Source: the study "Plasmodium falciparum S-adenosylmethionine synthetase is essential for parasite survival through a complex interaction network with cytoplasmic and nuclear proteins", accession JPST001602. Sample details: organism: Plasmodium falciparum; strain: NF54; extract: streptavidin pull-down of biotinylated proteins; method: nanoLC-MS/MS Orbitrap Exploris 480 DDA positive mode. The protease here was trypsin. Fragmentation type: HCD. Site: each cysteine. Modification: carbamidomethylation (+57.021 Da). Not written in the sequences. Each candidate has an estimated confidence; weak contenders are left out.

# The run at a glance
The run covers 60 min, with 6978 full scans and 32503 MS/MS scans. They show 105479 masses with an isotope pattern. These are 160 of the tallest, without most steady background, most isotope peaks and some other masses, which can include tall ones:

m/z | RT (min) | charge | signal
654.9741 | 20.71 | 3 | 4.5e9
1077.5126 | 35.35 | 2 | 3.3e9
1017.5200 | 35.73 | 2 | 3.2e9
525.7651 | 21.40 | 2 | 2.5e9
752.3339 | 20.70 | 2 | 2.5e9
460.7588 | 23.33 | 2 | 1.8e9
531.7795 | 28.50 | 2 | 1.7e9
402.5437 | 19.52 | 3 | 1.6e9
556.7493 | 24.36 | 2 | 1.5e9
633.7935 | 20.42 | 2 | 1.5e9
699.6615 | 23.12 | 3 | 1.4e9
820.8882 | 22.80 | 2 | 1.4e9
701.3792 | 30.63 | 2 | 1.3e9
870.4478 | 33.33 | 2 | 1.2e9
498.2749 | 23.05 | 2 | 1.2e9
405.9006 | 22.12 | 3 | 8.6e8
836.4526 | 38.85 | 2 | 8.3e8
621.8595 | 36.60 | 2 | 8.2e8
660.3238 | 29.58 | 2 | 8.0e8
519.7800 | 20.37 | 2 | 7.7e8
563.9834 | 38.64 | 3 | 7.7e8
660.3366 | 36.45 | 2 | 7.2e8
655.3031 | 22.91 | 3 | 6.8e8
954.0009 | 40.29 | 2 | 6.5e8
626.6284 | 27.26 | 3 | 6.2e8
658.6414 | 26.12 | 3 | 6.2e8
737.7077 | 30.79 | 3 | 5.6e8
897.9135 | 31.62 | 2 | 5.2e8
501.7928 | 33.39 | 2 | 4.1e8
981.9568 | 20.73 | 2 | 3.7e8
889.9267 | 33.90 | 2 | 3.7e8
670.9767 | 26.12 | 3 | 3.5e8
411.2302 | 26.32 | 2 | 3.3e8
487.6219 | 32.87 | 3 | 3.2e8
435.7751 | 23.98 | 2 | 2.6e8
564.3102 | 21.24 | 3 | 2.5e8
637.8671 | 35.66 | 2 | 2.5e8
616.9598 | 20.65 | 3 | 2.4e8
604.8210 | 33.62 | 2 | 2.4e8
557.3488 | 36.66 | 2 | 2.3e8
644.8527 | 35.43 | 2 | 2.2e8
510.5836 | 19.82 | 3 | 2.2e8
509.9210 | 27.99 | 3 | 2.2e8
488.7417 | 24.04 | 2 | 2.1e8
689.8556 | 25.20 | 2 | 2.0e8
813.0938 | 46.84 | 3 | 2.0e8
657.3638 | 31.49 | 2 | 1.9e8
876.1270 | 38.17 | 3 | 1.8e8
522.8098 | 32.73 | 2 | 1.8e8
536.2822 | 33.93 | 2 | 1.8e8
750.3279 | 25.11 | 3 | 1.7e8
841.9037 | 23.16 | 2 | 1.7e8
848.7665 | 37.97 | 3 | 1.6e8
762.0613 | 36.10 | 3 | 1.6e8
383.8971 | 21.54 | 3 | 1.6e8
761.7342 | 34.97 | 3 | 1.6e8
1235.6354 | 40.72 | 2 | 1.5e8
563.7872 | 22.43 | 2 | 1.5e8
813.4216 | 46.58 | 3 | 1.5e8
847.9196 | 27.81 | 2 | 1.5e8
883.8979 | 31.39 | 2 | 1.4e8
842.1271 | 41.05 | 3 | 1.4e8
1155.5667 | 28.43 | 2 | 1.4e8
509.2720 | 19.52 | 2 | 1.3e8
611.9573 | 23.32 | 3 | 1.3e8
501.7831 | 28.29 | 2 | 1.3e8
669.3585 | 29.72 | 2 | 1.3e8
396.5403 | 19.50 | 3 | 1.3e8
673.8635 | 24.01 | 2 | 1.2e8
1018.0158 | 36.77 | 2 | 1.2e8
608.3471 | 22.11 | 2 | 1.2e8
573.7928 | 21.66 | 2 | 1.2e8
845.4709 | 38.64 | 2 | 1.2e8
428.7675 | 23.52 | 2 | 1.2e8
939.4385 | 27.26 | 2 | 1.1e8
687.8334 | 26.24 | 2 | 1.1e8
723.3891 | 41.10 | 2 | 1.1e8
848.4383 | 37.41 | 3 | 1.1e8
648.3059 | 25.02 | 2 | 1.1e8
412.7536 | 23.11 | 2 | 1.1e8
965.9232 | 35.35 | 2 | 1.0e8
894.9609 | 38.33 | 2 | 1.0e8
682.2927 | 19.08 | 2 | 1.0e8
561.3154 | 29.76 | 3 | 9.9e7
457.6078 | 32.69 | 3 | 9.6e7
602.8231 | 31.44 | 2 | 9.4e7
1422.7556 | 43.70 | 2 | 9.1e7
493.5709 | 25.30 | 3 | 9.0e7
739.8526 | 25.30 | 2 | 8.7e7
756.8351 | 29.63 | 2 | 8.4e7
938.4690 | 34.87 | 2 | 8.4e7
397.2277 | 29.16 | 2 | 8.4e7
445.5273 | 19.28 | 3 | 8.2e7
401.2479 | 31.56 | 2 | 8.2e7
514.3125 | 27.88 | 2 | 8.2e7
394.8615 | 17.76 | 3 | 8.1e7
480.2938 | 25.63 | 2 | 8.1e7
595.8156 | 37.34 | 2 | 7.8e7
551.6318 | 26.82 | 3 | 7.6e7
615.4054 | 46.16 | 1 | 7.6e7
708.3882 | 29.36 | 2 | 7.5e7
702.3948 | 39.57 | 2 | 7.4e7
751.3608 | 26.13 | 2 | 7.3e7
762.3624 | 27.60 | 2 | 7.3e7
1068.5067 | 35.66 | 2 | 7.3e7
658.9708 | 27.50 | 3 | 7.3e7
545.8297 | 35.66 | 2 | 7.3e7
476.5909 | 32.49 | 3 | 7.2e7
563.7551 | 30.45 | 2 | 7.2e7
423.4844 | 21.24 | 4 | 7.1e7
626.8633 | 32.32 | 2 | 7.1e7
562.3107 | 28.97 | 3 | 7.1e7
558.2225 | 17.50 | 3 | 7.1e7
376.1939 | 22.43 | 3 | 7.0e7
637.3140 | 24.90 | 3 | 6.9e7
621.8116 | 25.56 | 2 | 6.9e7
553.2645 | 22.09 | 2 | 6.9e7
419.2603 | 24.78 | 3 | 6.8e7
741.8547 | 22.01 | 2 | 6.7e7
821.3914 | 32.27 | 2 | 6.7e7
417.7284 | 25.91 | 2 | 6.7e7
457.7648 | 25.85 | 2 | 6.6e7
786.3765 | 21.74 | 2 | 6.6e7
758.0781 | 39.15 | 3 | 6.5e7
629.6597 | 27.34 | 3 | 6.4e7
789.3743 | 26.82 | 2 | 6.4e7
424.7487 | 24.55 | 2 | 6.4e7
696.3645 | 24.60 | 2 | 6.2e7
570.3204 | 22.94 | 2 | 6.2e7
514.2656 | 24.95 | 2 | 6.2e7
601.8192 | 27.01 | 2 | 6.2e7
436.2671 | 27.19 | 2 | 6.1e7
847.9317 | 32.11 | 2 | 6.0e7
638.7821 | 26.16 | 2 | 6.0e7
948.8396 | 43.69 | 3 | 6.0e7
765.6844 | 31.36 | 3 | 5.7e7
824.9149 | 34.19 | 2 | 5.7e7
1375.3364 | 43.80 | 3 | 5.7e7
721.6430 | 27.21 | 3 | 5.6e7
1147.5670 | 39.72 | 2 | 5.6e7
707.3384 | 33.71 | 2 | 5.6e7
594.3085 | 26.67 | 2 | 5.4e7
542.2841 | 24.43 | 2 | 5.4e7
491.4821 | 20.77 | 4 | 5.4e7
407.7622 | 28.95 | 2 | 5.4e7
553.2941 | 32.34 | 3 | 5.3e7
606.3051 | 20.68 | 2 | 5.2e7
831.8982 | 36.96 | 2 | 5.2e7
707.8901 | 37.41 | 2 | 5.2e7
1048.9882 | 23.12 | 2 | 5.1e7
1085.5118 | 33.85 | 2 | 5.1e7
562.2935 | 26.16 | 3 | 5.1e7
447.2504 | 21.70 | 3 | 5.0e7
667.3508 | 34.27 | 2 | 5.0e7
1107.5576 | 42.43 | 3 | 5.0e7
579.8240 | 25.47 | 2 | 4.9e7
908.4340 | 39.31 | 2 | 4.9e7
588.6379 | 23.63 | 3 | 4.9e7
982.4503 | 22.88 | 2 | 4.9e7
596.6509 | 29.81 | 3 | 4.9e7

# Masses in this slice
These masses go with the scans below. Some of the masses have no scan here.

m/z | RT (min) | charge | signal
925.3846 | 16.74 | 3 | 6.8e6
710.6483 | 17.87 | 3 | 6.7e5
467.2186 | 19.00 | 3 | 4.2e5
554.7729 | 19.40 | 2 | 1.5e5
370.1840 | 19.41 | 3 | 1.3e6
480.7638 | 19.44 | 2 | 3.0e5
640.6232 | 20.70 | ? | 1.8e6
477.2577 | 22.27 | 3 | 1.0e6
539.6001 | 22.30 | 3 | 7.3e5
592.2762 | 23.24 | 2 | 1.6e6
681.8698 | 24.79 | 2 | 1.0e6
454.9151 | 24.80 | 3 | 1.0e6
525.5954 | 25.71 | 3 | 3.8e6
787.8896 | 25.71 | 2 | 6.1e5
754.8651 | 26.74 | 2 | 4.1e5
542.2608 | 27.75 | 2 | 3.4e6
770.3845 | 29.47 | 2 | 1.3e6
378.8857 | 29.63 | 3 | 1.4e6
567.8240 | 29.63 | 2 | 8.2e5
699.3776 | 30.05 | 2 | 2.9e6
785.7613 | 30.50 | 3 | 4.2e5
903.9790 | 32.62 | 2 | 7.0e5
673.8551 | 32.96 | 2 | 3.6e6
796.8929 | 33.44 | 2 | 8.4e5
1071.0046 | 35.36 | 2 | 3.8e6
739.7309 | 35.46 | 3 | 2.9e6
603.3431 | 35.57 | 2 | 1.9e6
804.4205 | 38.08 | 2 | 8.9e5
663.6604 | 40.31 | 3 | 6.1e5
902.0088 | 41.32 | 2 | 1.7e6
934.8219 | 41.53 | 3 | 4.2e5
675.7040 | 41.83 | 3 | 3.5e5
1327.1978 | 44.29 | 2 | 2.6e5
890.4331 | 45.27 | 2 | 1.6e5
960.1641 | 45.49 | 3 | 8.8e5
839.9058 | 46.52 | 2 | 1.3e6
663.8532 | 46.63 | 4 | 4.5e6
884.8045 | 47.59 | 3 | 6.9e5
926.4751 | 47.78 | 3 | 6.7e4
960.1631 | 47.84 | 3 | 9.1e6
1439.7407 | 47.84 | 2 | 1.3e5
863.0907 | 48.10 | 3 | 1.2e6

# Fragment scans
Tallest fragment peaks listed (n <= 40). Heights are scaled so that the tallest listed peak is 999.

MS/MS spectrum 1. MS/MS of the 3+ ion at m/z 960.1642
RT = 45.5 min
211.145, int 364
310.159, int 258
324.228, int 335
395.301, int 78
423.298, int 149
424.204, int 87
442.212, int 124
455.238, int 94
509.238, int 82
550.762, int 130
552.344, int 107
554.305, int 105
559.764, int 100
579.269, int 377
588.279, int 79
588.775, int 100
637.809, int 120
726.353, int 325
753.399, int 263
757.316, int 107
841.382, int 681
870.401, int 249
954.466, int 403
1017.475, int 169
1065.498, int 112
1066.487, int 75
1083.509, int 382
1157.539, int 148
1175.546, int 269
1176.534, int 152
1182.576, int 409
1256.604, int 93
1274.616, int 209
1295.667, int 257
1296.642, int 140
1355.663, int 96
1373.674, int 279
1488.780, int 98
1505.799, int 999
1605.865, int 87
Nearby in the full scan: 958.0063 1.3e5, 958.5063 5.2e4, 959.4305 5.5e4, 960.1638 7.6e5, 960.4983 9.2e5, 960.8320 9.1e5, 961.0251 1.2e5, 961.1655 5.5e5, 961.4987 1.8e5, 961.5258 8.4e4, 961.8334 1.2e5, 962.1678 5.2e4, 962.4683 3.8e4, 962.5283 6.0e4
Peptide: unidentified

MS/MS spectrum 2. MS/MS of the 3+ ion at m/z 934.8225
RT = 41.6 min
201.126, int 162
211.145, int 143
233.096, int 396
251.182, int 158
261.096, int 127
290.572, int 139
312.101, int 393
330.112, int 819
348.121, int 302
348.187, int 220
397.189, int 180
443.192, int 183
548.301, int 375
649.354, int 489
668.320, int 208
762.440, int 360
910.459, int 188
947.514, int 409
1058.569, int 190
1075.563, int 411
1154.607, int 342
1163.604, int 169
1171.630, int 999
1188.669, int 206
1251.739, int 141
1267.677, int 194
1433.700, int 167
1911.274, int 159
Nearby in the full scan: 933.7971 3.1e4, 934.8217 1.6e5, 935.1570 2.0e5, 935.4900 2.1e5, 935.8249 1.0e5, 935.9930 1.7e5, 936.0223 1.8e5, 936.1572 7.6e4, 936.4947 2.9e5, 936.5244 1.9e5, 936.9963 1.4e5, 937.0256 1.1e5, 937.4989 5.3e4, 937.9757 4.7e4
Peptide: EMSIPIDLNDKNMLIQNAITSLNSK
Confidence in the match: 0.90
Interpreted peaks: y(3) (348.187); y(5) (548.301); y(6) (649.354); y(7) (762.440); y(9) (947.514); y(10) (1075.563); y(11) (1188.669); y(21)++ (1171.630); b(2) (261.096); b(3) (348.121); b(3)-H2O (330.112); b(4)-H2O (443.192); a(2) (233.096); internal IP (211.145)

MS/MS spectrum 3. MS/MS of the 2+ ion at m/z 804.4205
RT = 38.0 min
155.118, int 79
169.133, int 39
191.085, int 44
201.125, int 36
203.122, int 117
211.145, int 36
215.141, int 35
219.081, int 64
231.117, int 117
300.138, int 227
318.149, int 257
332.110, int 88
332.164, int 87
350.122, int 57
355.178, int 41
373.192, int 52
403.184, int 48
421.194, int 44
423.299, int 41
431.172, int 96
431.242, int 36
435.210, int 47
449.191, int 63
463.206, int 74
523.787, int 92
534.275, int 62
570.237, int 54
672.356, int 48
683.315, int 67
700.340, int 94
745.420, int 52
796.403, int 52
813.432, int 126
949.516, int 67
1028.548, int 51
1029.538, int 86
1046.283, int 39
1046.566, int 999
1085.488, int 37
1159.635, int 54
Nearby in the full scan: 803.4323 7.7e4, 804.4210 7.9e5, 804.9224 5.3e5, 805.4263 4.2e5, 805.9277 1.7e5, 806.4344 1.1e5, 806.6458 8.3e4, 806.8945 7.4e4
Peptide: VMSMIPGFGNNLISK
Confidence in the match: 0.90
Interpreted peaks: y(7) (745.420); y(9) (949.516); y(10) (1046.566); y(10)++ (523.787); y(11) (1159.635); b(2) (231.117); b(3) (318.149); b(4) (449.191); y(10)-H2O (1028.548); y(10)-NH3 (1029.538); b(3)-H2O (300.138); b(4)-H2O (431.172); a(2) (203.122); a(4) (421.194); internal MS-CO (191.085); internal IS (201.125); internal IP (211.145); internal MS (219.081); internal MSM-H2O (332.110); internal SMI (332.164); internal MSM (350.122); internal MSMI (463.206)

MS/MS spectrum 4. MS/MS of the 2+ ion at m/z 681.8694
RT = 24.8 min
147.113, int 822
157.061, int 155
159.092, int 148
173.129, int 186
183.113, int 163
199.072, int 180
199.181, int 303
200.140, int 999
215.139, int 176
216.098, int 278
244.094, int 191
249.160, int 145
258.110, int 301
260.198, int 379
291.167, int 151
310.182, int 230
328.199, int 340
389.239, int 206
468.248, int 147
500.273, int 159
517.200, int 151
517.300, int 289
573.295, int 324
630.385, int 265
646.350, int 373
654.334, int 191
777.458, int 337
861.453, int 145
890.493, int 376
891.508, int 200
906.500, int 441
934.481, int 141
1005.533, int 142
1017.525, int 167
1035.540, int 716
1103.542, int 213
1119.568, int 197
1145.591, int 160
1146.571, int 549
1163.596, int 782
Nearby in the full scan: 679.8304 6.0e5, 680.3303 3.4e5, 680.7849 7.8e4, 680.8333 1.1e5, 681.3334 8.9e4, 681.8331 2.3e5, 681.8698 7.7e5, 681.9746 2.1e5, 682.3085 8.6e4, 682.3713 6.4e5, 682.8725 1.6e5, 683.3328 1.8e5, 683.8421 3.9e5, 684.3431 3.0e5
Peptide: AKQEEFLQEIK
Confidence in the match: 0.99
Interpreted peaks: y(1) (147.113); y(2) (260.198); y(3) (389.239); y(4) (517.300); y(5) (630.385); y(6) (777.458); y(7) (906.500); y(8) (1035.540); y(9) (1163.596); y(10)++ (646.350); b(2) (200.140); b(3) (328.199); b(9) (1103.542); y(4)-NH3 (500.273); y(8)-H2O (1017.525); y(9)-H2O (1145.591); y(9)-NH3 (1146.571); y(9)-H2O++ (573.295); b(2)-NH3 (183.113); internal QE (258.110)

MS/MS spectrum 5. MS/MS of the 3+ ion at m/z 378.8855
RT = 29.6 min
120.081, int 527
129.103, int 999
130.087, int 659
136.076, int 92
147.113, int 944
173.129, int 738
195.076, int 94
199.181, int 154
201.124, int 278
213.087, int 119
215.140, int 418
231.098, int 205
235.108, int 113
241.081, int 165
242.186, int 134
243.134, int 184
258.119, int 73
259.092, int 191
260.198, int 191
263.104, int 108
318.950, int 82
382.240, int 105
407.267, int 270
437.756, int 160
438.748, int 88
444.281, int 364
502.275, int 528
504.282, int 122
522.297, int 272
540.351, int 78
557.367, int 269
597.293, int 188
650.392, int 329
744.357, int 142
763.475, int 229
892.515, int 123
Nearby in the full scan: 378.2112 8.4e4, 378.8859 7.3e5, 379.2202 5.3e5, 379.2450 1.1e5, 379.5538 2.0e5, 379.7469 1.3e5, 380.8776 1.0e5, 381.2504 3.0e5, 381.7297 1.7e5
Peptide: IEELKDFLK
Confidence in the match: 0.99
Interpreted peaks: y(1) (147.113); y(2) (260.198); y(3) (407.267); y(4) (522.297); y(5) (650.392); y(6) (763.475); y(6)++ (382.240); y(7) (892.515); b(2) (243.134); y(1)-H2O (129.103); y(1)-NH3 (130.087); y(2)-H2O (242.186); y(4)-H2O (504.282); y(7)-H2O++ (437.756); y(8)-H2O++ (502.275); a(2) (215.140); internal EE-CO (231.098); internal DF-CO (235.108); internal EE-H2O (241.081); internal EE (259.092); internal DF (263.104); imm(F) (120.081)

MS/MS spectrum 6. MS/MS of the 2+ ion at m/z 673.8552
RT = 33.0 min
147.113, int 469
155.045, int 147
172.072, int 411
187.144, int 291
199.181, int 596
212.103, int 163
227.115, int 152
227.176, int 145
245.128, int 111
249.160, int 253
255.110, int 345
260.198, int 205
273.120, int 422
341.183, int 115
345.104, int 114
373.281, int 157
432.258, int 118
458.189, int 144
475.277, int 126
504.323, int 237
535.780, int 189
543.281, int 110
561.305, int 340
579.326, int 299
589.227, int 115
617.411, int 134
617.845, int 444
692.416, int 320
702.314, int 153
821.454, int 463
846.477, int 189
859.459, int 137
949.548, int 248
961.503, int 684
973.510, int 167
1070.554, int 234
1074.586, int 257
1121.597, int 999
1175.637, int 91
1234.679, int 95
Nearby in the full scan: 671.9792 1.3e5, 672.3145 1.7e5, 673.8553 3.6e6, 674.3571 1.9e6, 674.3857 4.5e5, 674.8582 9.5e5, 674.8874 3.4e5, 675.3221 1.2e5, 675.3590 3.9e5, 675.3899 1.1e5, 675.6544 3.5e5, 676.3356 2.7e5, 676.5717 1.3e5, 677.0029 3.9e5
Peptide: IYPNFTSYITK
Confidence in the match: 0.90
Interpreted peaks: y(1) (147.113); y(7) (859.459); y(8) (973.510); y(9) (1070.554); y(9)++ (535.780); a(2) (249.160)

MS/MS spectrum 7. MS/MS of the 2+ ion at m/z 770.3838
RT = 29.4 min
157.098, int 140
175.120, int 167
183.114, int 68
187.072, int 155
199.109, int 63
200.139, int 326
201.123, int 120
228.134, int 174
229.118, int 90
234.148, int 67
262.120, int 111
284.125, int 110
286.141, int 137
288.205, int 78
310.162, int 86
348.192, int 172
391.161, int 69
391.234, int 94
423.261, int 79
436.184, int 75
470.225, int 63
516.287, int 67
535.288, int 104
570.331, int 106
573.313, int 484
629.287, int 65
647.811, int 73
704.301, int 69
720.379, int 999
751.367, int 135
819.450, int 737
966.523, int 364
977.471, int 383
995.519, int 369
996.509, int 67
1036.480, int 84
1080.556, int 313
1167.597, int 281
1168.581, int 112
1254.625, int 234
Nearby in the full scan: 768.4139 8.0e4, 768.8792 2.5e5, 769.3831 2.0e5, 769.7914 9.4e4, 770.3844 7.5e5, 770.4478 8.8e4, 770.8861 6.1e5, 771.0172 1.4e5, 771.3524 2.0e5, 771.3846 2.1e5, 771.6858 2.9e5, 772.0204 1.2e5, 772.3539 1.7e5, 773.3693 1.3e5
Peptide: VGESSNFVFGNNIR
Confidence in the match: 0.99
Interpreted peaks: y(1) (175.120); y(2) (288.205); y(4) (516.287); y(5) (573.313); y(6) (720.379); y(7) (819.450); y(8) (966.523); y(9) (1080.556); y(10) (1167.597); y(11) (1254.625); b(2) (157.098); b(3) (286.141); b(7)-NH3 (704.301); internal GE (187.072); internal NI-CO (200.139); internal NI (228.134); internal NF (262.120); internal SSNF (436.184)

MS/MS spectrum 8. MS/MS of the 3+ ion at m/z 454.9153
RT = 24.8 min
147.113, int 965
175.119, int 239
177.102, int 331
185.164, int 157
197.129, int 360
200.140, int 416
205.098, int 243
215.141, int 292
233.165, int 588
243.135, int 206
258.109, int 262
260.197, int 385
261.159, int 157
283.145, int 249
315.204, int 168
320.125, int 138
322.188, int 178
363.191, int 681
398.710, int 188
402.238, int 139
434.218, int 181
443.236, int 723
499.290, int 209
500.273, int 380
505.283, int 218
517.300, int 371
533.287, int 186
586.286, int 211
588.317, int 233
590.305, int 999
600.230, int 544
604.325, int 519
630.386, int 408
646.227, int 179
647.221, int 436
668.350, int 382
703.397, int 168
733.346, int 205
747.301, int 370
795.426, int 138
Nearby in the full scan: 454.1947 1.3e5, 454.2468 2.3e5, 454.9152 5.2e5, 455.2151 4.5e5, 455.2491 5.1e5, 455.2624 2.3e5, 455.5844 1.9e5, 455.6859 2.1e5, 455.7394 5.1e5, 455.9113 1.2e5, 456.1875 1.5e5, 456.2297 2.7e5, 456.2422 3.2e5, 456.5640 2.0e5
Same neutral mass as scan 4, at another charge and at about the same time. Shared peaks include that scan's b(2), y(1), y(2), y(4) and y(5).
Peptide: AKQEEFLQEIK
Confidence in the match: 0.99
Interpreted peaks: y(1) (147.113); y(2) (260.197); y(4) (517.300); y(5) (630.386); b(2) (200.140); b(5) (586.286); b(6) (733.346); y(4)-H2O (499.290); y(4)-NH3 (500.273)

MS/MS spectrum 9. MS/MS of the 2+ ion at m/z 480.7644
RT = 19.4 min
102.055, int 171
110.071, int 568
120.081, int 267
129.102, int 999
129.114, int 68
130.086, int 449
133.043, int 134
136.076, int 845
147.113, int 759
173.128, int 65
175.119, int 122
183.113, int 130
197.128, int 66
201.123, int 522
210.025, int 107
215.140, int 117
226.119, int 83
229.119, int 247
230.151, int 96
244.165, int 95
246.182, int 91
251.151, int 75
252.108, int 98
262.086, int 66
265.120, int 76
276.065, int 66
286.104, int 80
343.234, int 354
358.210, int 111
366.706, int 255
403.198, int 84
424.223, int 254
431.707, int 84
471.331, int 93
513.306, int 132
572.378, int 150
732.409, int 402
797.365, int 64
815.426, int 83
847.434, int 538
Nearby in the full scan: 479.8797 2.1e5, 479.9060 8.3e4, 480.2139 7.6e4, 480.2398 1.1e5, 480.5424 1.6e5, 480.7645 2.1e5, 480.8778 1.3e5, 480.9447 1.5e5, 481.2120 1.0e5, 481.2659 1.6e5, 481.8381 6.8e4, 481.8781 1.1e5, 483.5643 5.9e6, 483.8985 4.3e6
Peptide: LDCTKPVK
Confidence in the match: 0.99
Interpreted peaks: y(1) (147.113); y(2) (246.182); y(3) (343.234); y(4) (471.331); y(5) (572.378); y(6) (732.409); y(6)++ (366.706); y(7) (847.434); y(7)++ (424.223); b(2) (229.119); y(1)-H2O (129.102); y(1)-NH3 (130.086); a(2) (201.123); internal PV (197.128); internal TK (230.151); internal CT (262.086); internal DC (276.065); imm(C(cam)) (133.043)

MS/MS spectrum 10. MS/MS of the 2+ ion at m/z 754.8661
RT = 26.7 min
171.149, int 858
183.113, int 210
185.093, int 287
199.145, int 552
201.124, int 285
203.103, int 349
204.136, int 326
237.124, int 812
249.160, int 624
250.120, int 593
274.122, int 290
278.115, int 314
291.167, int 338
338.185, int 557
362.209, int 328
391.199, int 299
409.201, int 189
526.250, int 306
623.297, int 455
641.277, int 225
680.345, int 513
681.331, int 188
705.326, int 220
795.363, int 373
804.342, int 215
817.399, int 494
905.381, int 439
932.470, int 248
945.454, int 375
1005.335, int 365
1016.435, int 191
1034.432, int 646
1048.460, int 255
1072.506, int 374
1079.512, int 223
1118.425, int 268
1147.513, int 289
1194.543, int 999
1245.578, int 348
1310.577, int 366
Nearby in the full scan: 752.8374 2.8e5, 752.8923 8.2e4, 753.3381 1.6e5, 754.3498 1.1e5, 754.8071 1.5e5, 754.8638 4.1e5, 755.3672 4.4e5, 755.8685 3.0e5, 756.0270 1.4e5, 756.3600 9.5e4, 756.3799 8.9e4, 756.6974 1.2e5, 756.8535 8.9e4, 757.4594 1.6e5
Peptide: VVYIETYDTYDK
Confidence in the match: 0.99
Interpreted peaks: y(4) (526.250); y(5) (641.277); y(6) (804.342); y(7) (905.381); y(8) (1034.432); y(9) (1147.513); y(10) (1310.577); y(11)++ (705.326); b(2) (199.145); b(3) (362.209); a(2) (171.149)

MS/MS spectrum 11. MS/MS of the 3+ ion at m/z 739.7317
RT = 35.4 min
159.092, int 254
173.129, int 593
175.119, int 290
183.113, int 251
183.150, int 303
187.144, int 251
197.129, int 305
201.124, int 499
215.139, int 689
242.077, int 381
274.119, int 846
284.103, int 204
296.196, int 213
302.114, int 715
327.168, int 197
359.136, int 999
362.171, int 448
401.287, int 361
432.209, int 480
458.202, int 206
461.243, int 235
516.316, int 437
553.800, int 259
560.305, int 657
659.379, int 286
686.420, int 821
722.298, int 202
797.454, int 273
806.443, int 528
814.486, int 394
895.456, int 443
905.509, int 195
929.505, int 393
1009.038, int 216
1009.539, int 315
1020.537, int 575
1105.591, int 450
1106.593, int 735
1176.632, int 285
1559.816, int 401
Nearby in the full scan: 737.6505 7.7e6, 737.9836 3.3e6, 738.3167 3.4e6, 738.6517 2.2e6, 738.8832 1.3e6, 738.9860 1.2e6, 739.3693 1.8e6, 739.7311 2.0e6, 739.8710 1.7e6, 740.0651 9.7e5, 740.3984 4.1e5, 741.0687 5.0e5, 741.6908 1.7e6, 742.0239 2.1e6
Peptide: VTLTDKPLGTDFDQGIDIIR
Confidence in the match: 0.90
Interpreted peaks: y(1) (175.119); y(3) (401.287); y(4) (516.316); y(6) (686.420); y(7) (814.486); y(8) (929.505); y(14) (1559.816); y(18)++ (1009.038); b(2) (201.124); y(7)-NH3 (797.454); b(2)-H2O (183.113); b(3)-H2O (296.196); a(2) (173.129); y(18)++ isotope (1009.539)

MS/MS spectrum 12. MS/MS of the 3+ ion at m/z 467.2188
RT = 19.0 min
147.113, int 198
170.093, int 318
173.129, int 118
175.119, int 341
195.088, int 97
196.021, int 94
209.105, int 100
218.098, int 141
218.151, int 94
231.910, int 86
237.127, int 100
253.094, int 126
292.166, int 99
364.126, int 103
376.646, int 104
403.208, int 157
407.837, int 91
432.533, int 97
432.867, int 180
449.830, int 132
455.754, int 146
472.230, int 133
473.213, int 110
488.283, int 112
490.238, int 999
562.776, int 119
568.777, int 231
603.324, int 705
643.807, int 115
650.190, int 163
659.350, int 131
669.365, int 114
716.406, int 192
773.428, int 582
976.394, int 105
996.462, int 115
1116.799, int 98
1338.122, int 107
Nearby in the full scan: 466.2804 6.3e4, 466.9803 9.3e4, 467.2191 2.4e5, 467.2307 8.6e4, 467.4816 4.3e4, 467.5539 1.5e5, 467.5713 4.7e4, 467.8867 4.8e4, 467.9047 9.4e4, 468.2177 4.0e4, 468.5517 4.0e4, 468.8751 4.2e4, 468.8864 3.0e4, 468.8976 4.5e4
Peptide: NMEDHGILSNNR
Confidence in the match: 0.99
Interpreted peaks: y(1) (175.119); y(3) (403.208); y(4) (490.238); y(5) (603.324); y(6) (716.406); y(7) (773.428); y(8)++ (455.754); y(4)-H2O (472.230); y(4)-NH3 (473.213); y(10)-H2O++ (568.777); a(2) (218.098); internal HG (195.088); internal DH (253.094)

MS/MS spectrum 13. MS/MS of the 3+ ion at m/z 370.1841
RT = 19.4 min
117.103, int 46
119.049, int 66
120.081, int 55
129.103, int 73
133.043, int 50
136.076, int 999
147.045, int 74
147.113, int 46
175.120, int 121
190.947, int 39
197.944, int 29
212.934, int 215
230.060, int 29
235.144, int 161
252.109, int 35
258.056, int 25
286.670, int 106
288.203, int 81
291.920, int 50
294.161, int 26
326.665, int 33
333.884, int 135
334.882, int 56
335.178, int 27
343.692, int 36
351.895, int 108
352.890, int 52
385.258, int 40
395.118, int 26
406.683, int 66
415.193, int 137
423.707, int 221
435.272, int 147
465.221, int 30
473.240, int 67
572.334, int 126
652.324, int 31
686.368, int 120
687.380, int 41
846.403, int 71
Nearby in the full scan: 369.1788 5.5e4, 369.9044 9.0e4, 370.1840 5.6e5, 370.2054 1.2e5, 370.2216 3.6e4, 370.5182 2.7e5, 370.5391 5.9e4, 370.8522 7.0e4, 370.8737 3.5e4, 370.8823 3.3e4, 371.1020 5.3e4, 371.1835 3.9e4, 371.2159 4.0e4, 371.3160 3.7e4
Peptide: YVCNHFIR
Confidence in the match: 0.99
Interpreted peaks: y(1) (175.120); y(2) (288.203); y(3) (435.272); y(4) (572.334); y(4)++ (286.670); y(5) (686.368); y(5)++ (343.692); y(6) (846.403); y(6)++ (423.707); y(7)++ (473.240); y(5)-NH3++ (335.178); y(6)-NH3++ (415.193); a(2) (235.144); internal NH (252.109); imm(F) (120.081); imm(C(cam)) (133.043); imm(Y) (136.076)

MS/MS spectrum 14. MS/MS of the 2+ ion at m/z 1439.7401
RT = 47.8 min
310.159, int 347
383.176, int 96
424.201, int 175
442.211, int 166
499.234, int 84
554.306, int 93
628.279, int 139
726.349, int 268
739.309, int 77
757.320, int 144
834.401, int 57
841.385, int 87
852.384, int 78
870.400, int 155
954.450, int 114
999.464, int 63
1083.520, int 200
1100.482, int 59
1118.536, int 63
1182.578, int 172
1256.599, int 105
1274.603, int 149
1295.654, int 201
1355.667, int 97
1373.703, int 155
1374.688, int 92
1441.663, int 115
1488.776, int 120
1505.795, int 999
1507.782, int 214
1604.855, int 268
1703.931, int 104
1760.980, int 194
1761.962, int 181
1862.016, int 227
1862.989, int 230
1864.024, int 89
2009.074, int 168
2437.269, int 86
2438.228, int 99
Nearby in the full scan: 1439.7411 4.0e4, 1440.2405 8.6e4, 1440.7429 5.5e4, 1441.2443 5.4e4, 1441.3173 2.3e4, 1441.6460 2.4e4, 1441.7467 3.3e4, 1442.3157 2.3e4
Peptide: SK[Biotin]GEELFTGVVPILVELDGDVNGHK
Confidence in the match: 0.90
Interpreted peaks: y(5) (554.306); y(7) (726.349); y(8) (841.385); y(9) (954.450); y(10) (1083.520); y(11) (1182.578); y(12) (1295.654); y(14) (1505.795); y(15) (1604.855); y(16) (1703.931); y(17) (1760.980); y(18) (1862.016); y(19) (2009.074); y(23) (2437.269); b(2) (442.211); b(3) (499.234); b(4) (628.279); b(5) (757.320); b(6) (870.400); b(8) (1118.536); b(10) (1274.603); b(11) (1373.703); y(14)-NH3 (1488.776); b(2)-H2O (424.201); b(5)-H2O (739.309); b(6)-H2O (852.384); b(7)-H2O (999.464); b(10)-H2O (1256.599); b(11)-H2O (1355.667)

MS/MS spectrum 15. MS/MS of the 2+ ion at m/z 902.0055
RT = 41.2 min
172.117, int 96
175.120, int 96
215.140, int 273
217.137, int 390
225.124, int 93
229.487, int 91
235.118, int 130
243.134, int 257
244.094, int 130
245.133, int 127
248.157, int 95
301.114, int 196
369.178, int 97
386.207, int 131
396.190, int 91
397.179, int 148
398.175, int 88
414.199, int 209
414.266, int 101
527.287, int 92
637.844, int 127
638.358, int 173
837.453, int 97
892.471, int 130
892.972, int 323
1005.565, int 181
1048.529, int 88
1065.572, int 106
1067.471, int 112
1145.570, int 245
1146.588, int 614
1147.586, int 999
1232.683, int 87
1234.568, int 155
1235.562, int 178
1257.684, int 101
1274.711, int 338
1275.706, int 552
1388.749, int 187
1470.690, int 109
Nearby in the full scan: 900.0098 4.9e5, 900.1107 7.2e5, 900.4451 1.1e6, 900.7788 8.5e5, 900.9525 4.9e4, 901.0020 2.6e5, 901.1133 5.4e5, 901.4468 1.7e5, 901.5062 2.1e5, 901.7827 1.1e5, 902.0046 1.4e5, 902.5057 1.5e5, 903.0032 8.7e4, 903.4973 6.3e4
Peptide: ELLTNNIDMSLLVVTK
Confidence in the match: 0.90
Interpreted peaks: y(2) (248.157); y(9) (1005.565); y(11) (1232.683); b(2) (243.134); b(2)-H2O (225.124); a(2) (215.140)

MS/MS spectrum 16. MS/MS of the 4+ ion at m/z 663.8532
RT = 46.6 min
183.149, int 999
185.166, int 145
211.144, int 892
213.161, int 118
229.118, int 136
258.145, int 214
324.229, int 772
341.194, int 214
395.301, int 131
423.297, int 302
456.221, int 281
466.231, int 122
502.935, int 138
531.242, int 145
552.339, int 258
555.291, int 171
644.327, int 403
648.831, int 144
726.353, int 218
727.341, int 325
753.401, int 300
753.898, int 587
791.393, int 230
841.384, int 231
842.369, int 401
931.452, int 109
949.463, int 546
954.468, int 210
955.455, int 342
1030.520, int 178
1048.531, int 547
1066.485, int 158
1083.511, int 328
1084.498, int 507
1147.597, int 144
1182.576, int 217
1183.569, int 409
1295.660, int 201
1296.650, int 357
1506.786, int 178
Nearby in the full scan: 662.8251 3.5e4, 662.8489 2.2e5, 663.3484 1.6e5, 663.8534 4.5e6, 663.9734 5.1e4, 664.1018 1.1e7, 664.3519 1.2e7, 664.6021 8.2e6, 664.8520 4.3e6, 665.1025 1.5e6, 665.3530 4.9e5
Compared with scan 14, this peptide measures about 226.08 Da lighter. Shared peaks include scan 14's y(7), y(8), y(9), y(10), y(11) and y(12). Shifted by that mass: that scan's b(5) to 531.242, b(6) to 644.327, b(10) to 1048.531, b(11) to 1147.597.
Peptide: SKGEELFTGVVPILVELDGDVNGHK
Confidence in the match: 0.99
Interpreted peaks: y(3) (341.194); y(7) (726.353); y(8) (841.384); y(9) (954.468); y(10) (1083.511); y(11) (1182.576); y(12) (1295.660); y(14)++ (753.401); b(5) (531.242); b(6) (644.327); b(7) (791.393); b(9) (949.463); b(10) (1048.531); b(11) (1147.597); y(10)-NH3 (1066.485); b(9)-H2O (931.452); b(9)-H2O++ (466.231); b(10)-H2O (1030.520); internal TGV (258.145); internal PIL (324.229); internal VPIL (423.297); internal PILVE (552.339)

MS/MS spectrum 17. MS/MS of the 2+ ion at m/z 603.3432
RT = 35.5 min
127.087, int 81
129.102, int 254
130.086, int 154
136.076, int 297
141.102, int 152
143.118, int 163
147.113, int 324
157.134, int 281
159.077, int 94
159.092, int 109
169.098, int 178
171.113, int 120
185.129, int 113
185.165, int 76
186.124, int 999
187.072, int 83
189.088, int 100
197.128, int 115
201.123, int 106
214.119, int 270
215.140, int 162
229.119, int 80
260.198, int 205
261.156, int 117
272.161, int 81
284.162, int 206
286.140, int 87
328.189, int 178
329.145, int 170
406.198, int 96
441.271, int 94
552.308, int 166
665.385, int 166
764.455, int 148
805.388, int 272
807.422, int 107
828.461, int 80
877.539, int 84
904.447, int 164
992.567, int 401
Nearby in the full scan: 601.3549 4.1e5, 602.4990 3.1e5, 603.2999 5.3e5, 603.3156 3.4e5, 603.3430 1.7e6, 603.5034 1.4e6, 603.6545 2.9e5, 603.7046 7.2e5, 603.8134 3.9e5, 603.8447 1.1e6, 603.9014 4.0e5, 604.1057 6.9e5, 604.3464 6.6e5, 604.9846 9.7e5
Peptide: NVDLVLYELK
Confidence in the match: 0.99
Interpreted peaks: y(1) (147.113); y(2) (260.198); y(4) (552.308); y(5) (665.385); y(6) (764.455); y(7) (877.539); y(8) (992.567); b(2) (214.119); b(3) (329.145); y(1)-H2O (129.102); y(1)-NH3 (130.086); a(2) (186.124); internal DL-CO (201.123); internal DL (229.119); internal VDL (328.189); internal LYE (406.198); internal DLVL (441.271); imm(Y) (136.076)

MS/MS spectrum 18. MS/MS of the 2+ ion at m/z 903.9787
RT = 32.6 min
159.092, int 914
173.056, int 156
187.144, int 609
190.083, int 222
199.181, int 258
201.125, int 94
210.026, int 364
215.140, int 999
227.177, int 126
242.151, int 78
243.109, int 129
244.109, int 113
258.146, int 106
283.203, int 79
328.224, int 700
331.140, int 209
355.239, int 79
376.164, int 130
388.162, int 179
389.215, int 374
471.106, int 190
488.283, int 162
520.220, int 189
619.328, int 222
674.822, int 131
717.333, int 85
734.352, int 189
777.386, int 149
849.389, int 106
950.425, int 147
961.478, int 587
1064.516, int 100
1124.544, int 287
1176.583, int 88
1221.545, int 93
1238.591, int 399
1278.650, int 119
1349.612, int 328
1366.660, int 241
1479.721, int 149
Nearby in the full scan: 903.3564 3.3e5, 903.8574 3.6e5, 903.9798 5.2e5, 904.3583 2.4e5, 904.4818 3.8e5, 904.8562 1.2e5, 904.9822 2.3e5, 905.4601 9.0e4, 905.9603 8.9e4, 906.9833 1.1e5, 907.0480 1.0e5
Peptide: TILIQNYGGIDMVNQK
Confidence in the match: 0.99
Interpreted peaks: y(3) (389.215); y(4) (488.283); y(5) (619.328); y(6) (734.352); y(9) (961.478); y(10) (1124.544); y(11) (1238.591); y(12) (1366.660); y(13) (1479.721); b(2) (215.140); b(3) (328.224); y(2)-NH3 (258.146); y(6)-NH3 (717.333); y(12)-NH3 (1349.612); y(12)-H2O++ (674.822); a(2) (187.144); internal IL-CO (199.181); internal IL (227.177); internal IQ (242.151); internal QN (243.109)

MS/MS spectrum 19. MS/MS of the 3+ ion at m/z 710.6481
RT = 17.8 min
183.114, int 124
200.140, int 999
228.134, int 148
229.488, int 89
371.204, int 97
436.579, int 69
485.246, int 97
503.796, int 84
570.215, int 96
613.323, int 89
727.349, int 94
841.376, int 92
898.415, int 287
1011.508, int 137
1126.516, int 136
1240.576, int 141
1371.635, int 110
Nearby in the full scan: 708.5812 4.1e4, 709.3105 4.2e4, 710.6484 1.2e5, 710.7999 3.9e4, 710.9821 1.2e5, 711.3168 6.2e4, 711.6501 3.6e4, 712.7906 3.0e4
Peptide: NIDSNNTMNDLGNNQNSHK
Confidence in the match: 0.99
Interpreted peaks: y(3) (371.204); y(4) (485.246); y(6) (727.349); y(7) (841.376); y(8) (898.415); y(9) (1011.508); y(10) (1126.516); y(11) (1240.576); b(2) (228.134); a(2) (200.140)

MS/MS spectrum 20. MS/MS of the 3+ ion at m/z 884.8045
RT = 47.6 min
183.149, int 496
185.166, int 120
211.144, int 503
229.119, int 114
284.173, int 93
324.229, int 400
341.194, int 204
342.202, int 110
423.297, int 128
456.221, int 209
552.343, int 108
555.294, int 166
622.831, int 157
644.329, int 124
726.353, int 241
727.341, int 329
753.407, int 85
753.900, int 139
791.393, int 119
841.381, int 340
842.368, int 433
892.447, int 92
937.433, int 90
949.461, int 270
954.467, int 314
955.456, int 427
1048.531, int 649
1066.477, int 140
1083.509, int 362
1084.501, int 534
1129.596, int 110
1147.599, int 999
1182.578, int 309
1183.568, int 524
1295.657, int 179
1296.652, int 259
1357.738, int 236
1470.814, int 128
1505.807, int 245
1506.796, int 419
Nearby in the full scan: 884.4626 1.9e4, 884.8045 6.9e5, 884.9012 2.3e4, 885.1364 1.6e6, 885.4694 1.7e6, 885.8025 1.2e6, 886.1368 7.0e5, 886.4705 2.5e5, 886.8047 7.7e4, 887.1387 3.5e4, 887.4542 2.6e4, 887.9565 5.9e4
Same neutral mass as scan 16, in a different charge state. Shared peaks include that scan's y(3), y(7), y(8), y(9), y(10), y(11), y(12) and y(14)++.
Peptide: SKGEELFTGVVPILVELDGDVNGHK
Confidence in the match: 0.99
Interpreted peaks: y(2) (284.173); y(3) (341.194); y(7) (726.353); y(8) (841.381); y(9) (954.467); y(10) (1083.509); y(11) (1182.578); y(12) (1295.657); y(14) (1505.807); y(14)++ (753.407); b(6) (644.329); b(7) (791.393); b(8) (892.447); b(9) (949.461); b(10) (1048.531); b(11) (1147.599); b(12)++ (622.831); b(13) (1357.738); b(14) (1470.814); y(9)-NH3 (937.433); y(10)-NH3 (1066.477); b(11)-H2O (1129.596); internal PI-CO (183.149); internal PI (211.144); internal VE (229.119); internal PIL (324.229); internal LVE (342.202); internal VPIL (423.297); internal PILVE (552.343); y(12) isotope (1296.652)

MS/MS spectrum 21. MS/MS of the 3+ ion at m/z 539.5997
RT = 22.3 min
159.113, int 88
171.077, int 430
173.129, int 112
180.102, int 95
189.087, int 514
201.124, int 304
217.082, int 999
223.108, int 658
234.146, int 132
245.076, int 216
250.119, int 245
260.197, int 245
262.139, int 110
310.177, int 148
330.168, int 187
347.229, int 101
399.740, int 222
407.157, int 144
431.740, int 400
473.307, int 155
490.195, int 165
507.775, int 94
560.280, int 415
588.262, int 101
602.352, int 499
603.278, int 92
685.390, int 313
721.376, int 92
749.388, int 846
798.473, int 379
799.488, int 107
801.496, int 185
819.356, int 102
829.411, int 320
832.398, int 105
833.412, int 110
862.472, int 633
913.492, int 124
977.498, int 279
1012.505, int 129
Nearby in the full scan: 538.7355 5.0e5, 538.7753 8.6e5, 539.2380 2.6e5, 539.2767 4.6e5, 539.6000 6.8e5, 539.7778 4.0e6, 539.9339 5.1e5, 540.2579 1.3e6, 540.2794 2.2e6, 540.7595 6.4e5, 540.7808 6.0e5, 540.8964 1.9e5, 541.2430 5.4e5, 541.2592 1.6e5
Peptide: NYVDIYQEETSKK
Confidence in the match: 0.60
Interpreted peaks: y(6) (721.376); y(8) (1012.505); y(7)-NH3 (832.398); b(5)-NH3 (588.262); a(2) (250.119)
Probable second peptide in the scan: TDLM[Oxidation]ENVIK (2+, m/z 539.78): b(2) (217.082); y(2) (260.197); b(3) (330.168); y(4) (473.307); y(5) (602.352); y(6) (749.388); b(7) (819.356); y(7) (862.472); y(8) (977.498)

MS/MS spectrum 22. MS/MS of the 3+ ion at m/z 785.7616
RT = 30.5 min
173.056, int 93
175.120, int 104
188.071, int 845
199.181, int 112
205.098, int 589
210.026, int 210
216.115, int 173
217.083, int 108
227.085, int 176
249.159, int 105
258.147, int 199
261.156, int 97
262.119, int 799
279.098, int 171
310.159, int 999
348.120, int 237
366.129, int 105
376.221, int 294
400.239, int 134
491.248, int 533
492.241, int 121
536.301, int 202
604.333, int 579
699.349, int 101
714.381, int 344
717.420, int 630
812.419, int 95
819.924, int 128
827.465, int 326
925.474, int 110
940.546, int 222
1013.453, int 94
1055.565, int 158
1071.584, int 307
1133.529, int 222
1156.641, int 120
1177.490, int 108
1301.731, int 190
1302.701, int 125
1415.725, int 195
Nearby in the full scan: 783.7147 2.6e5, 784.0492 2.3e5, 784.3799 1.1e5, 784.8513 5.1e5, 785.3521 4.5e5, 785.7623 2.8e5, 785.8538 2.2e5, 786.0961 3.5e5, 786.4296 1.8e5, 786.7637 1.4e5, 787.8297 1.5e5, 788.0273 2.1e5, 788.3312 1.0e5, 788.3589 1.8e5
Peptide: IKDTQQIIDTQK[Biotin]IIDTQK
Confidence in the match: 0.90
Interpreted peaks: y(3) (376.221); y(4) (491.248); y(5) (604.333); y(6) (717.420); y(7) (1071.584); y(7)++ (536.301); y(10) (1415.725); b(6) (714.381); b(7) (827.465); b(8) (940.546); b(9) (1055.565); b(10) (1156.641); b(12)++ (819.924); y(2)-NH3 (258.147); y(10)-H2O++ (699.349); internal DT (217.083)

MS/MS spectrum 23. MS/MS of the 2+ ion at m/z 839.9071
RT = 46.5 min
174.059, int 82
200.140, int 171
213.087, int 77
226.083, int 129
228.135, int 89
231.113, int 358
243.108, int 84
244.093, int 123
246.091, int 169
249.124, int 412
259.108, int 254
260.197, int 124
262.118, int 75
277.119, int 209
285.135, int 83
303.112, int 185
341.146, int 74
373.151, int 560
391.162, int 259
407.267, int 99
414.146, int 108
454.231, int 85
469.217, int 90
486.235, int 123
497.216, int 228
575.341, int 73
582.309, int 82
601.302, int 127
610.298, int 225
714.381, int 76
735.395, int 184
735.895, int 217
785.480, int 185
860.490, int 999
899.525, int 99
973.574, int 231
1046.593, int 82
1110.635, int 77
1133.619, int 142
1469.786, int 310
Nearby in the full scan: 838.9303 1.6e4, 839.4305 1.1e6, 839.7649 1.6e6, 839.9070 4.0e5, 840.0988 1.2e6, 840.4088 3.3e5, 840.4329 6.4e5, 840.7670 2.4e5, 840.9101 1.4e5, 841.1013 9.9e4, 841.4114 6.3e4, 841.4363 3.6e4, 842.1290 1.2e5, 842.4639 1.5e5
Peptide: [Acetyl]-MENESFNPLSLLDK
Confidence in the match: 0.90
Interpreted peaks: y(5) (575.341); y(7) (785.480); y(8) (899.525); y(9) (1046.593); y(10) (1133.619); b(1) (174.059)

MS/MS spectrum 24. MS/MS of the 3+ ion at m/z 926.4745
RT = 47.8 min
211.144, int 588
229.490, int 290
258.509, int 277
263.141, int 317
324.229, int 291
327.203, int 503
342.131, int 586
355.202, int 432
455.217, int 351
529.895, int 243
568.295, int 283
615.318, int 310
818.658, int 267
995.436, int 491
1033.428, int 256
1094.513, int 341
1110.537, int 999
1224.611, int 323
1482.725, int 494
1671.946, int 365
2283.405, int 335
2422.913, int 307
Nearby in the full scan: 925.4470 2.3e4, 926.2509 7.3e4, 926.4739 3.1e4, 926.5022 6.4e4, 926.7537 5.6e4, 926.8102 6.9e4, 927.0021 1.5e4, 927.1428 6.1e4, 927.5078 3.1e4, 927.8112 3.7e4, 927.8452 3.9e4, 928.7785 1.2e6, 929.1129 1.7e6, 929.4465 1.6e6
Peptide: DEPLLPFEQLLCVLPANSSHCLPK
Confidence in the match: 0.60
Interpreted peaks: y(10) (1110.537); y(13) (1482.725); b(3) (342.131); b(4) (455.217); b(5) (568.295); internal PLL (324.229); internal PFEQL (615.318)

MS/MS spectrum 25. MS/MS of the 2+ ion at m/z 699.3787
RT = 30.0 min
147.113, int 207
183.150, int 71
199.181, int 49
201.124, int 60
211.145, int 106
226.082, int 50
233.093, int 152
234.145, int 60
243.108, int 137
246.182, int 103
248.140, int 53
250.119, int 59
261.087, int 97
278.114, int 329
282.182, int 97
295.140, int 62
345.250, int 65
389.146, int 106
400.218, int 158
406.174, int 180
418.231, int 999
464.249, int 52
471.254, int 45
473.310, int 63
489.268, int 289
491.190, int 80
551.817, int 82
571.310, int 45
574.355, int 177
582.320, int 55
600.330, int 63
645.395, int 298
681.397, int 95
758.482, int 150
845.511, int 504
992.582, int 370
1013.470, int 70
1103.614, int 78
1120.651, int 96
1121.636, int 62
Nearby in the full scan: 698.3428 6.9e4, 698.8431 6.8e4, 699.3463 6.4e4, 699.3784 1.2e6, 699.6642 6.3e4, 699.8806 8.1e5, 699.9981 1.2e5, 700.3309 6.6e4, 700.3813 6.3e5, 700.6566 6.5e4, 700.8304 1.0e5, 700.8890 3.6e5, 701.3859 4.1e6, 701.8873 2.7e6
Peptide: YNQFSLATQVVK
Confidence in the match: 0.99
Interpreted peaks: y(1) (147.113); y(2) (246.182); y(3) (345.250); y(4) (473.310); y(5) (574.355); y(6) (645.395); y(7) (758.482); y(8) (845.511); y(9) (992.582); y(10) (1120.651); b(2) (278.114); b(3) (406.174); y(10)-NH3 (1103.614); y(10)-H2O++ (551.817); b(2)-NH3 (261.087); b(3)-NH3 (389.146); a(2) (250.119); internal SL (201.124); internal NQ (243.108); internal ATQV (400.218)

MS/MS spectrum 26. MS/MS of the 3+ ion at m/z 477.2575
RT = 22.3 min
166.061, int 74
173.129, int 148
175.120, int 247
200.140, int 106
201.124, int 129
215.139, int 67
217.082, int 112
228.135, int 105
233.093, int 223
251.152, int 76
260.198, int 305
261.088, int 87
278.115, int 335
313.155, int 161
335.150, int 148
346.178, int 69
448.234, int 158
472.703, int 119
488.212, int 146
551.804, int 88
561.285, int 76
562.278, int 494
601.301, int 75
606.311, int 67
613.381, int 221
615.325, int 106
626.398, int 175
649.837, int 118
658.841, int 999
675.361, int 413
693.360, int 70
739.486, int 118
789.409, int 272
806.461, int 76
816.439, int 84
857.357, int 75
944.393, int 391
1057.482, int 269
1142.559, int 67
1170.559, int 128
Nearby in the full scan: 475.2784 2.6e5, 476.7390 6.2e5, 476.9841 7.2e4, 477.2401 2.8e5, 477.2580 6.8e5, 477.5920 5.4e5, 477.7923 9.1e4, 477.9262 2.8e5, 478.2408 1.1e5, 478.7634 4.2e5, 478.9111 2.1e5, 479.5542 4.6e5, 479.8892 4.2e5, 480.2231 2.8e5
Peptide: ISERDPTEEIIK
Confidence in the match: 0.90
Interpreted peaks: y(2) (260.198); y(10)++ (615.325); y(11)++ (658.841); b(2) (201.124); b(5) (601.301); b(9) (1057.482); b(10) (1170.559); y(11)-H2O++ (649.837); a(2) (173.129); internal SERD (488.212)
Probable second peptide in the scan: YNINICR (2+, m/z 476.74): y(1) (175.120); b(2) (278.115); y(2) (335.150); y(3) (448.234); y(4) (562.278); y(5) (675.361); y(6) (789.409)

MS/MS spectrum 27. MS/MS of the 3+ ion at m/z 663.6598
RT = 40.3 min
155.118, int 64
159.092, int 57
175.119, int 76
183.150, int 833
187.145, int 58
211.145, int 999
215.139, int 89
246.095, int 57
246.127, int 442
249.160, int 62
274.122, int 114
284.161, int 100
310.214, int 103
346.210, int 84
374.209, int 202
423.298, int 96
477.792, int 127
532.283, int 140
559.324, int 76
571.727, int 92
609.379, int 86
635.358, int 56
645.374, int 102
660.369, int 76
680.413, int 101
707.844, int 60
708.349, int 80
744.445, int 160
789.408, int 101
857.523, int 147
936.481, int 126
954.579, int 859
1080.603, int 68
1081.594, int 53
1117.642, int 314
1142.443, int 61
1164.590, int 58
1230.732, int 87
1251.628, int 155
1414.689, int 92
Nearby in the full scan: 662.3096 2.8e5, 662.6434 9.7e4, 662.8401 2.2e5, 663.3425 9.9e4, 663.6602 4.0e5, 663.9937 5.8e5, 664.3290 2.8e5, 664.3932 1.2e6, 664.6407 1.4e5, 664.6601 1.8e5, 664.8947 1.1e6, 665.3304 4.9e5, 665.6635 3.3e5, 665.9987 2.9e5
Peptide: CLSTIYSDLFEELKDR
Confidence in the match: 0.99
Interpreted peaks: y(1) (175.119); y(5) (660.369); y(6) (789.408); y(7) (936.481); y(9) (1164.590); y(10) (1251.628); y(11) (1414.689); y(11)++ (707.844); b(2) (274.122); a(2) (246.127); y(11)++ isotope (708.349)
Probable second peptide in the scan: PLYPIVLWAQK (2+, m/z 664.39): b(2) (211.145); y(3) (346.210); b(3) (374.209); y(5) (645.374); y(6) (744.445); y(7) (857.523); y(8) (954.579); y(9) (1117.642); y(10) (1230.732)

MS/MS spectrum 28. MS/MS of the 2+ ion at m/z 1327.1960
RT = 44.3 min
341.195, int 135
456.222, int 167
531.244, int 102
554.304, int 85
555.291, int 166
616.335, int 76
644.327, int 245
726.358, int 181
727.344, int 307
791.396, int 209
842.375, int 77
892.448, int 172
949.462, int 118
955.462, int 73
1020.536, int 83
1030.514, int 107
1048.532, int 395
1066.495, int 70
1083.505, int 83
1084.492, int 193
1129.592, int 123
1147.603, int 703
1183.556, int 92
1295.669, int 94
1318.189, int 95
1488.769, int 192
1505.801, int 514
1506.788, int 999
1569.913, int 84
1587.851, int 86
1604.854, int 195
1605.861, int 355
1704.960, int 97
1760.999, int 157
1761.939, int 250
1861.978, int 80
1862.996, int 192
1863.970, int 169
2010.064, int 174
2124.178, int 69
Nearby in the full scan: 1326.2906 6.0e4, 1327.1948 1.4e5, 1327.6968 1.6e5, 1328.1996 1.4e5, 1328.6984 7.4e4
Compared with scan 20, this peptide measures about 0.99 Da heavier. The peaks in common include scan 20's b(6), b(7), b(8), b(9), b(10), b(11) and y(3). Shifted by that mass: scan 20's y(7) to 727.344, y(8) to 842.375, y(9) to 955.462, y(10) to 1084.492, y(11) to 1183.556.
Peptide: SKGEELFTGVVPILVELDGDVN[Deamidated]GHK
Confidence in the match: 0.99
Interpreted peaks: y(3) (341.195); y(4) (456.222); y(5) (555.291); y(7) (727.344); y(8) (842.375); y(9) (955.462); y(10) (1084.492); y(11) (1183.556); y(14) (1506.788); y(15) (1605.861); y(17) (1761.939); y(18) (1862.996); y(19) (2010.064); b(5) (531.244); b(6) (644.327); b(7) (791.396); b(8) (892.448); b(9) (949.462); b(10) (1048.532); b(11) (1147.603); b(15) (1569.913); y(10)-H2O (1066.495); y(14)-H2O (1488.769); y(15)-H2O (1587.851); b(10)-H2O (1030.514); b(11)-H2O (1129.592); a(6) (616.335); a(10) (1020.536); parent-H2O++ (1318.189)

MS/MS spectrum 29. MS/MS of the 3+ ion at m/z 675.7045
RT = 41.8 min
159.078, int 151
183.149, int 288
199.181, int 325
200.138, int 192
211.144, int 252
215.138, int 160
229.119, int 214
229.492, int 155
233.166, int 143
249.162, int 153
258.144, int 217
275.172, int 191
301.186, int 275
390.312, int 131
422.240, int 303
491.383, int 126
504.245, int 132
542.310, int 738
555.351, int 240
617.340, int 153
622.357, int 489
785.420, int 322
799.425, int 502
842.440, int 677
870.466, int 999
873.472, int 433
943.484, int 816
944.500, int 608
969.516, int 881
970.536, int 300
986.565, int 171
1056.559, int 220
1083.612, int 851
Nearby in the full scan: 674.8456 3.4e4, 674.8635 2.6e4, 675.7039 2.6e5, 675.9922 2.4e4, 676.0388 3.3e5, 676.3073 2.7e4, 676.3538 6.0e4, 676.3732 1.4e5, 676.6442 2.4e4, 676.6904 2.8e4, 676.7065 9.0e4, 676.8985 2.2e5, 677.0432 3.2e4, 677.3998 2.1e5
Peptide: KLEALEDAVLTGYSLFQK
Confidence in the match: 0.99
Interpreted peaks: y(2) (275.172); y(3) (422.240); y(5) (622.357); y(6) (785.420); y(7) (842.440); y(8) (943.484); b(5) (555.351); b(7) (799.425); b(8) (870.466); b(9) (969.516); y(2)-NH3 (258.144); internal TG (159.078); internal LT (215.138)

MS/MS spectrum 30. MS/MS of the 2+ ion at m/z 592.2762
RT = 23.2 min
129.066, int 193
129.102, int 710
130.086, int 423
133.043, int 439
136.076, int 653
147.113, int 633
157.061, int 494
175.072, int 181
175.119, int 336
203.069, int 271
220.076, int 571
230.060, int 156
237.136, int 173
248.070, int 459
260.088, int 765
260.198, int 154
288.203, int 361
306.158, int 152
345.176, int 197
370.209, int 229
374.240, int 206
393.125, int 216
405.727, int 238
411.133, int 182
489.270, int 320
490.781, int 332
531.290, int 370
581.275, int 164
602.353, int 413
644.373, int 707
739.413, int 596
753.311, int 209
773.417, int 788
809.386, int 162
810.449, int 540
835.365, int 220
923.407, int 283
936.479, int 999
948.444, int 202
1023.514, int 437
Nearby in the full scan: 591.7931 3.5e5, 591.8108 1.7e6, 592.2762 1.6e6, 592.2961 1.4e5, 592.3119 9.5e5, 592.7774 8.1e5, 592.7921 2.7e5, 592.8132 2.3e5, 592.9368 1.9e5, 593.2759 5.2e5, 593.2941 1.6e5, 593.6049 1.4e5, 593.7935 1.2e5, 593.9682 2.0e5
Peptide: CSYELNEIR
Confidence in the match: 0.99
Interpreted peaks: y(1) (175.119); y(2) (288.203); y(4) (531.290); y(5) (644.373); y(6) (773.417); y(7) (936.479); y(8) (1023.514); b(2) (248.070); b(3) (411.133); b(2)-H2O (230.060); b(3)-H2O (393.125); a(1) (133.043); a(2) (220.076); imm(Y) (136.076)

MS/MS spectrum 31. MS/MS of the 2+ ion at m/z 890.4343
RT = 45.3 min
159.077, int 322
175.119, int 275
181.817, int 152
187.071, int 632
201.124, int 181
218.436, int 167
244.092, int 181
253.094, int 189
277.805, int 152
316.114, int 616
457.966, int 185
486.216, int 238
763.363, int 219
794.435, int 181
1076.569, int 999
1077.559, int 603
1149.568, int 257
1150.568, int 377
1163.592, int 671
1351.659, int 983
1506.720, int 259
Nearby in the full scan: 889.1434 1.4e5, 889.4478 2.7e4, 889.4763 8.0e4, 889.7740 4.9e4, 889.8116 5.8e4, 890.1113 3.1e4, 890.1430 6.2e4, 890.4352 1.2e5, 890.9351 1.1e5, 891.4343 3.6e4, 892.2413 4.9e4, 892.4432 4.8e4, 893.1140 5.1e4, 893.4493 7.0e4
Peptide: DAEIGMSPWQVMLFR
Confidence in the match: 0.99
Interpreted peaks: y(1) (175.119); y(8) (1076.569); y(9) (1163.592); y(11) (1351.659); b(2) (187.071); b(3) (316.114); b(5) (486.216); a(2) (159.077)

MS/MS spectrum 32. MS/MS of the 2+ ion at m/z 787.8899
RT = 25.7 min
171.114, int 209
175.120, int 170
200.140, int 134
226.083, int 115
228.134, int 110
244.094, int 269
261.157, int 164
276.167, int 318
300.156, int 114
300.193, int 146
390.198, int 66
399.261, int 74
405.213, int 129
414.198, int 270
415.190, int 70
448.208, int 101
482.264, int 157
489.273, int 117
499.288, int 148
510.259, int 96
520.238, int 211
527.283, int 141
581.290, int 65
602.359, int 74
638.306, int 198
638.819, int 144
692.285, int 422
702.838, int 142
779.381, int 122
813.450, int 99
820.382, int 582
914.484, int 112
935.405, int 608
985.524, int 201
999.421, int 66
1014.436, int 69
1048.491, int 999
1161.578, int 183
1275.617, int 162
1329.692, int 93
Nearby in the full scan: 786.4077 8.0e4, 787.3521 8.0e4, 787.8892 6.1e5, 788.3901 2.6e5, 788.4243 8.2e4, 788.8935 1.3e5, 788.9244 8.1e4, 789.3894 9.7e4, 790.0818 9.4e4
Peptide: GLENILDKGDDETR
Confidence in the match: 0.99
Interpreted peaks: y(1) (175.120); y(2) (276.167); y(3) (405.213); y(4) (520.238); y(6) (692.285); y(7) (820.382); y(8) (935.405); y(9) (1048.491); y(10) (1161.578); y(10)++ (581.290); y(11) (1275.617); y(11)++ (638.306); y(12)++ (702.838); b(2) (171.114); b(3) (300.156); b(4) (414.198); b(5) (527.283); b(5)-NH3 (510.259); a(5) (499.288); parent-NH3++ (779.381); internal NI-CO (200.140); internal EN-H2O (226.083); internal NI (228.134); internal EN (244.094)

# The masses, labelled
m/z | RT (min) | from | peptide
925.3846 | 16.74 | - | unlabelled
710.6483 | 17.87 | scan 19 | NIDSNNTMNDLGNNQNSHK
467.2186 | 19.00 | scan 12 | NMEDHGILSNNR
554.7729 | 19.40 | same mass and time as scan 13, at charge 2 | YVCNHFIR
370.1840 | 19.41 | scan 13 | YVCNHFIR
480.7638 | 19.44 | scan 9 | LDCTKPVK
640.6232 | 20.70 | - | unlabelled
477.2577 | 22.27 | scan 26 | ISERDPTEEIIK
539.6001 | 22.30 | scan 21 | NYVDIYQEETSKK (uncertain)
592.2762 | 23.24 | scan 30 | CSYELNEIR
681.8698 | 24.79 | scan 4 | AKQEEFLQEIK
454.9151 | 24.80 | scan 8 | AKQEEFLQEIK
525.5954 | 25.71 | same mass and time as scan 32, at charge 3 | GLENILDKGDDETR
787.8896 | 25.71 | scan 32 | GLENILDKGDDETR
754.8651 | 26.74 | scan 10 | VVYIETYDTYDK
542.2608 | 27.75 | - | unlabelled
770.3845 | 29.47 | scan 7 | VGESSNFVFGNNIR
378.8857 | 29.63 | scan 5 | IEELKDFLK
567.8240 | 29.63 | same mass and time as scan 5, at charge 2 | IEELKDFLK
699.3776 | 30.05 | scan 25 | YNQFSLATQVVK
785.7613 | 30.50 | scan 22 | IKDTQQIIDTQK[Biotin]IIDTQK
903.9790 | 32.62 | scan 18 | TILIQNYGGIDMVNQK
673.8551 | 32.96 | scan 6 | IYPNFTSYITK
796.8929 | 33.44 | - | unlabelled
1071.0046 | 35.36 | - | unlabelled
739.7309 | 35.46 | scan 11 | VTLTDKPLGTDFDQGIDIIR
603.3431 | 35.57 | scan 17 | NVDLVLYELK
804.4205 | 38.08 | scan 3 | VMSMIPGFGNNLISK
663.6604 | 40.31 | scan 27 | CLSTIYSDLFEELKDR
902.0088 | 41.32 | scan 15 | ELLTNNIDMSLLVVTK
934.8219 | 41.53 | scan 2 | EMSIPIDLNDKNMLIQNAITSLNSK
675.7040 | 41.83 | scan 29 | KLEALEDAVLTGYSLFQK
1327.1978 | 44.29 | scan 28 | SKGEELFTGVVPILVELDGDVN[Deamidated]GHK
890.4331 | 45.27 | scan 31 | DAEIGMSPWQVMLFR
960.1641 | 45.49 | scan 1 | unlabelled
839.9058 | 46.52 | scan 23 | [Acetyl]-MENESFNPLSLLDK
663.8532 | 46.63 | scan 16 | SKGEELFTGVVPILVELDGDVNGHK
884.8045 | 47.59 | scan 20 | SKGEELFTGVVPILVELDGDVNGHK
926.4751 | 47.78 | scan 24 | DEPLLPFEQLLCVLPANSSHCLPK (uncertain)
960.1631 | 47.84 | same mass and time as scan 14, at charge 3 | SK[Biotin]GEELFTGVVPILVELDGDVNGHK
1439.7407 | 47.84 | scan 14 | SK[Biotin]GEELFTGVVPILVELDGDVNGHK
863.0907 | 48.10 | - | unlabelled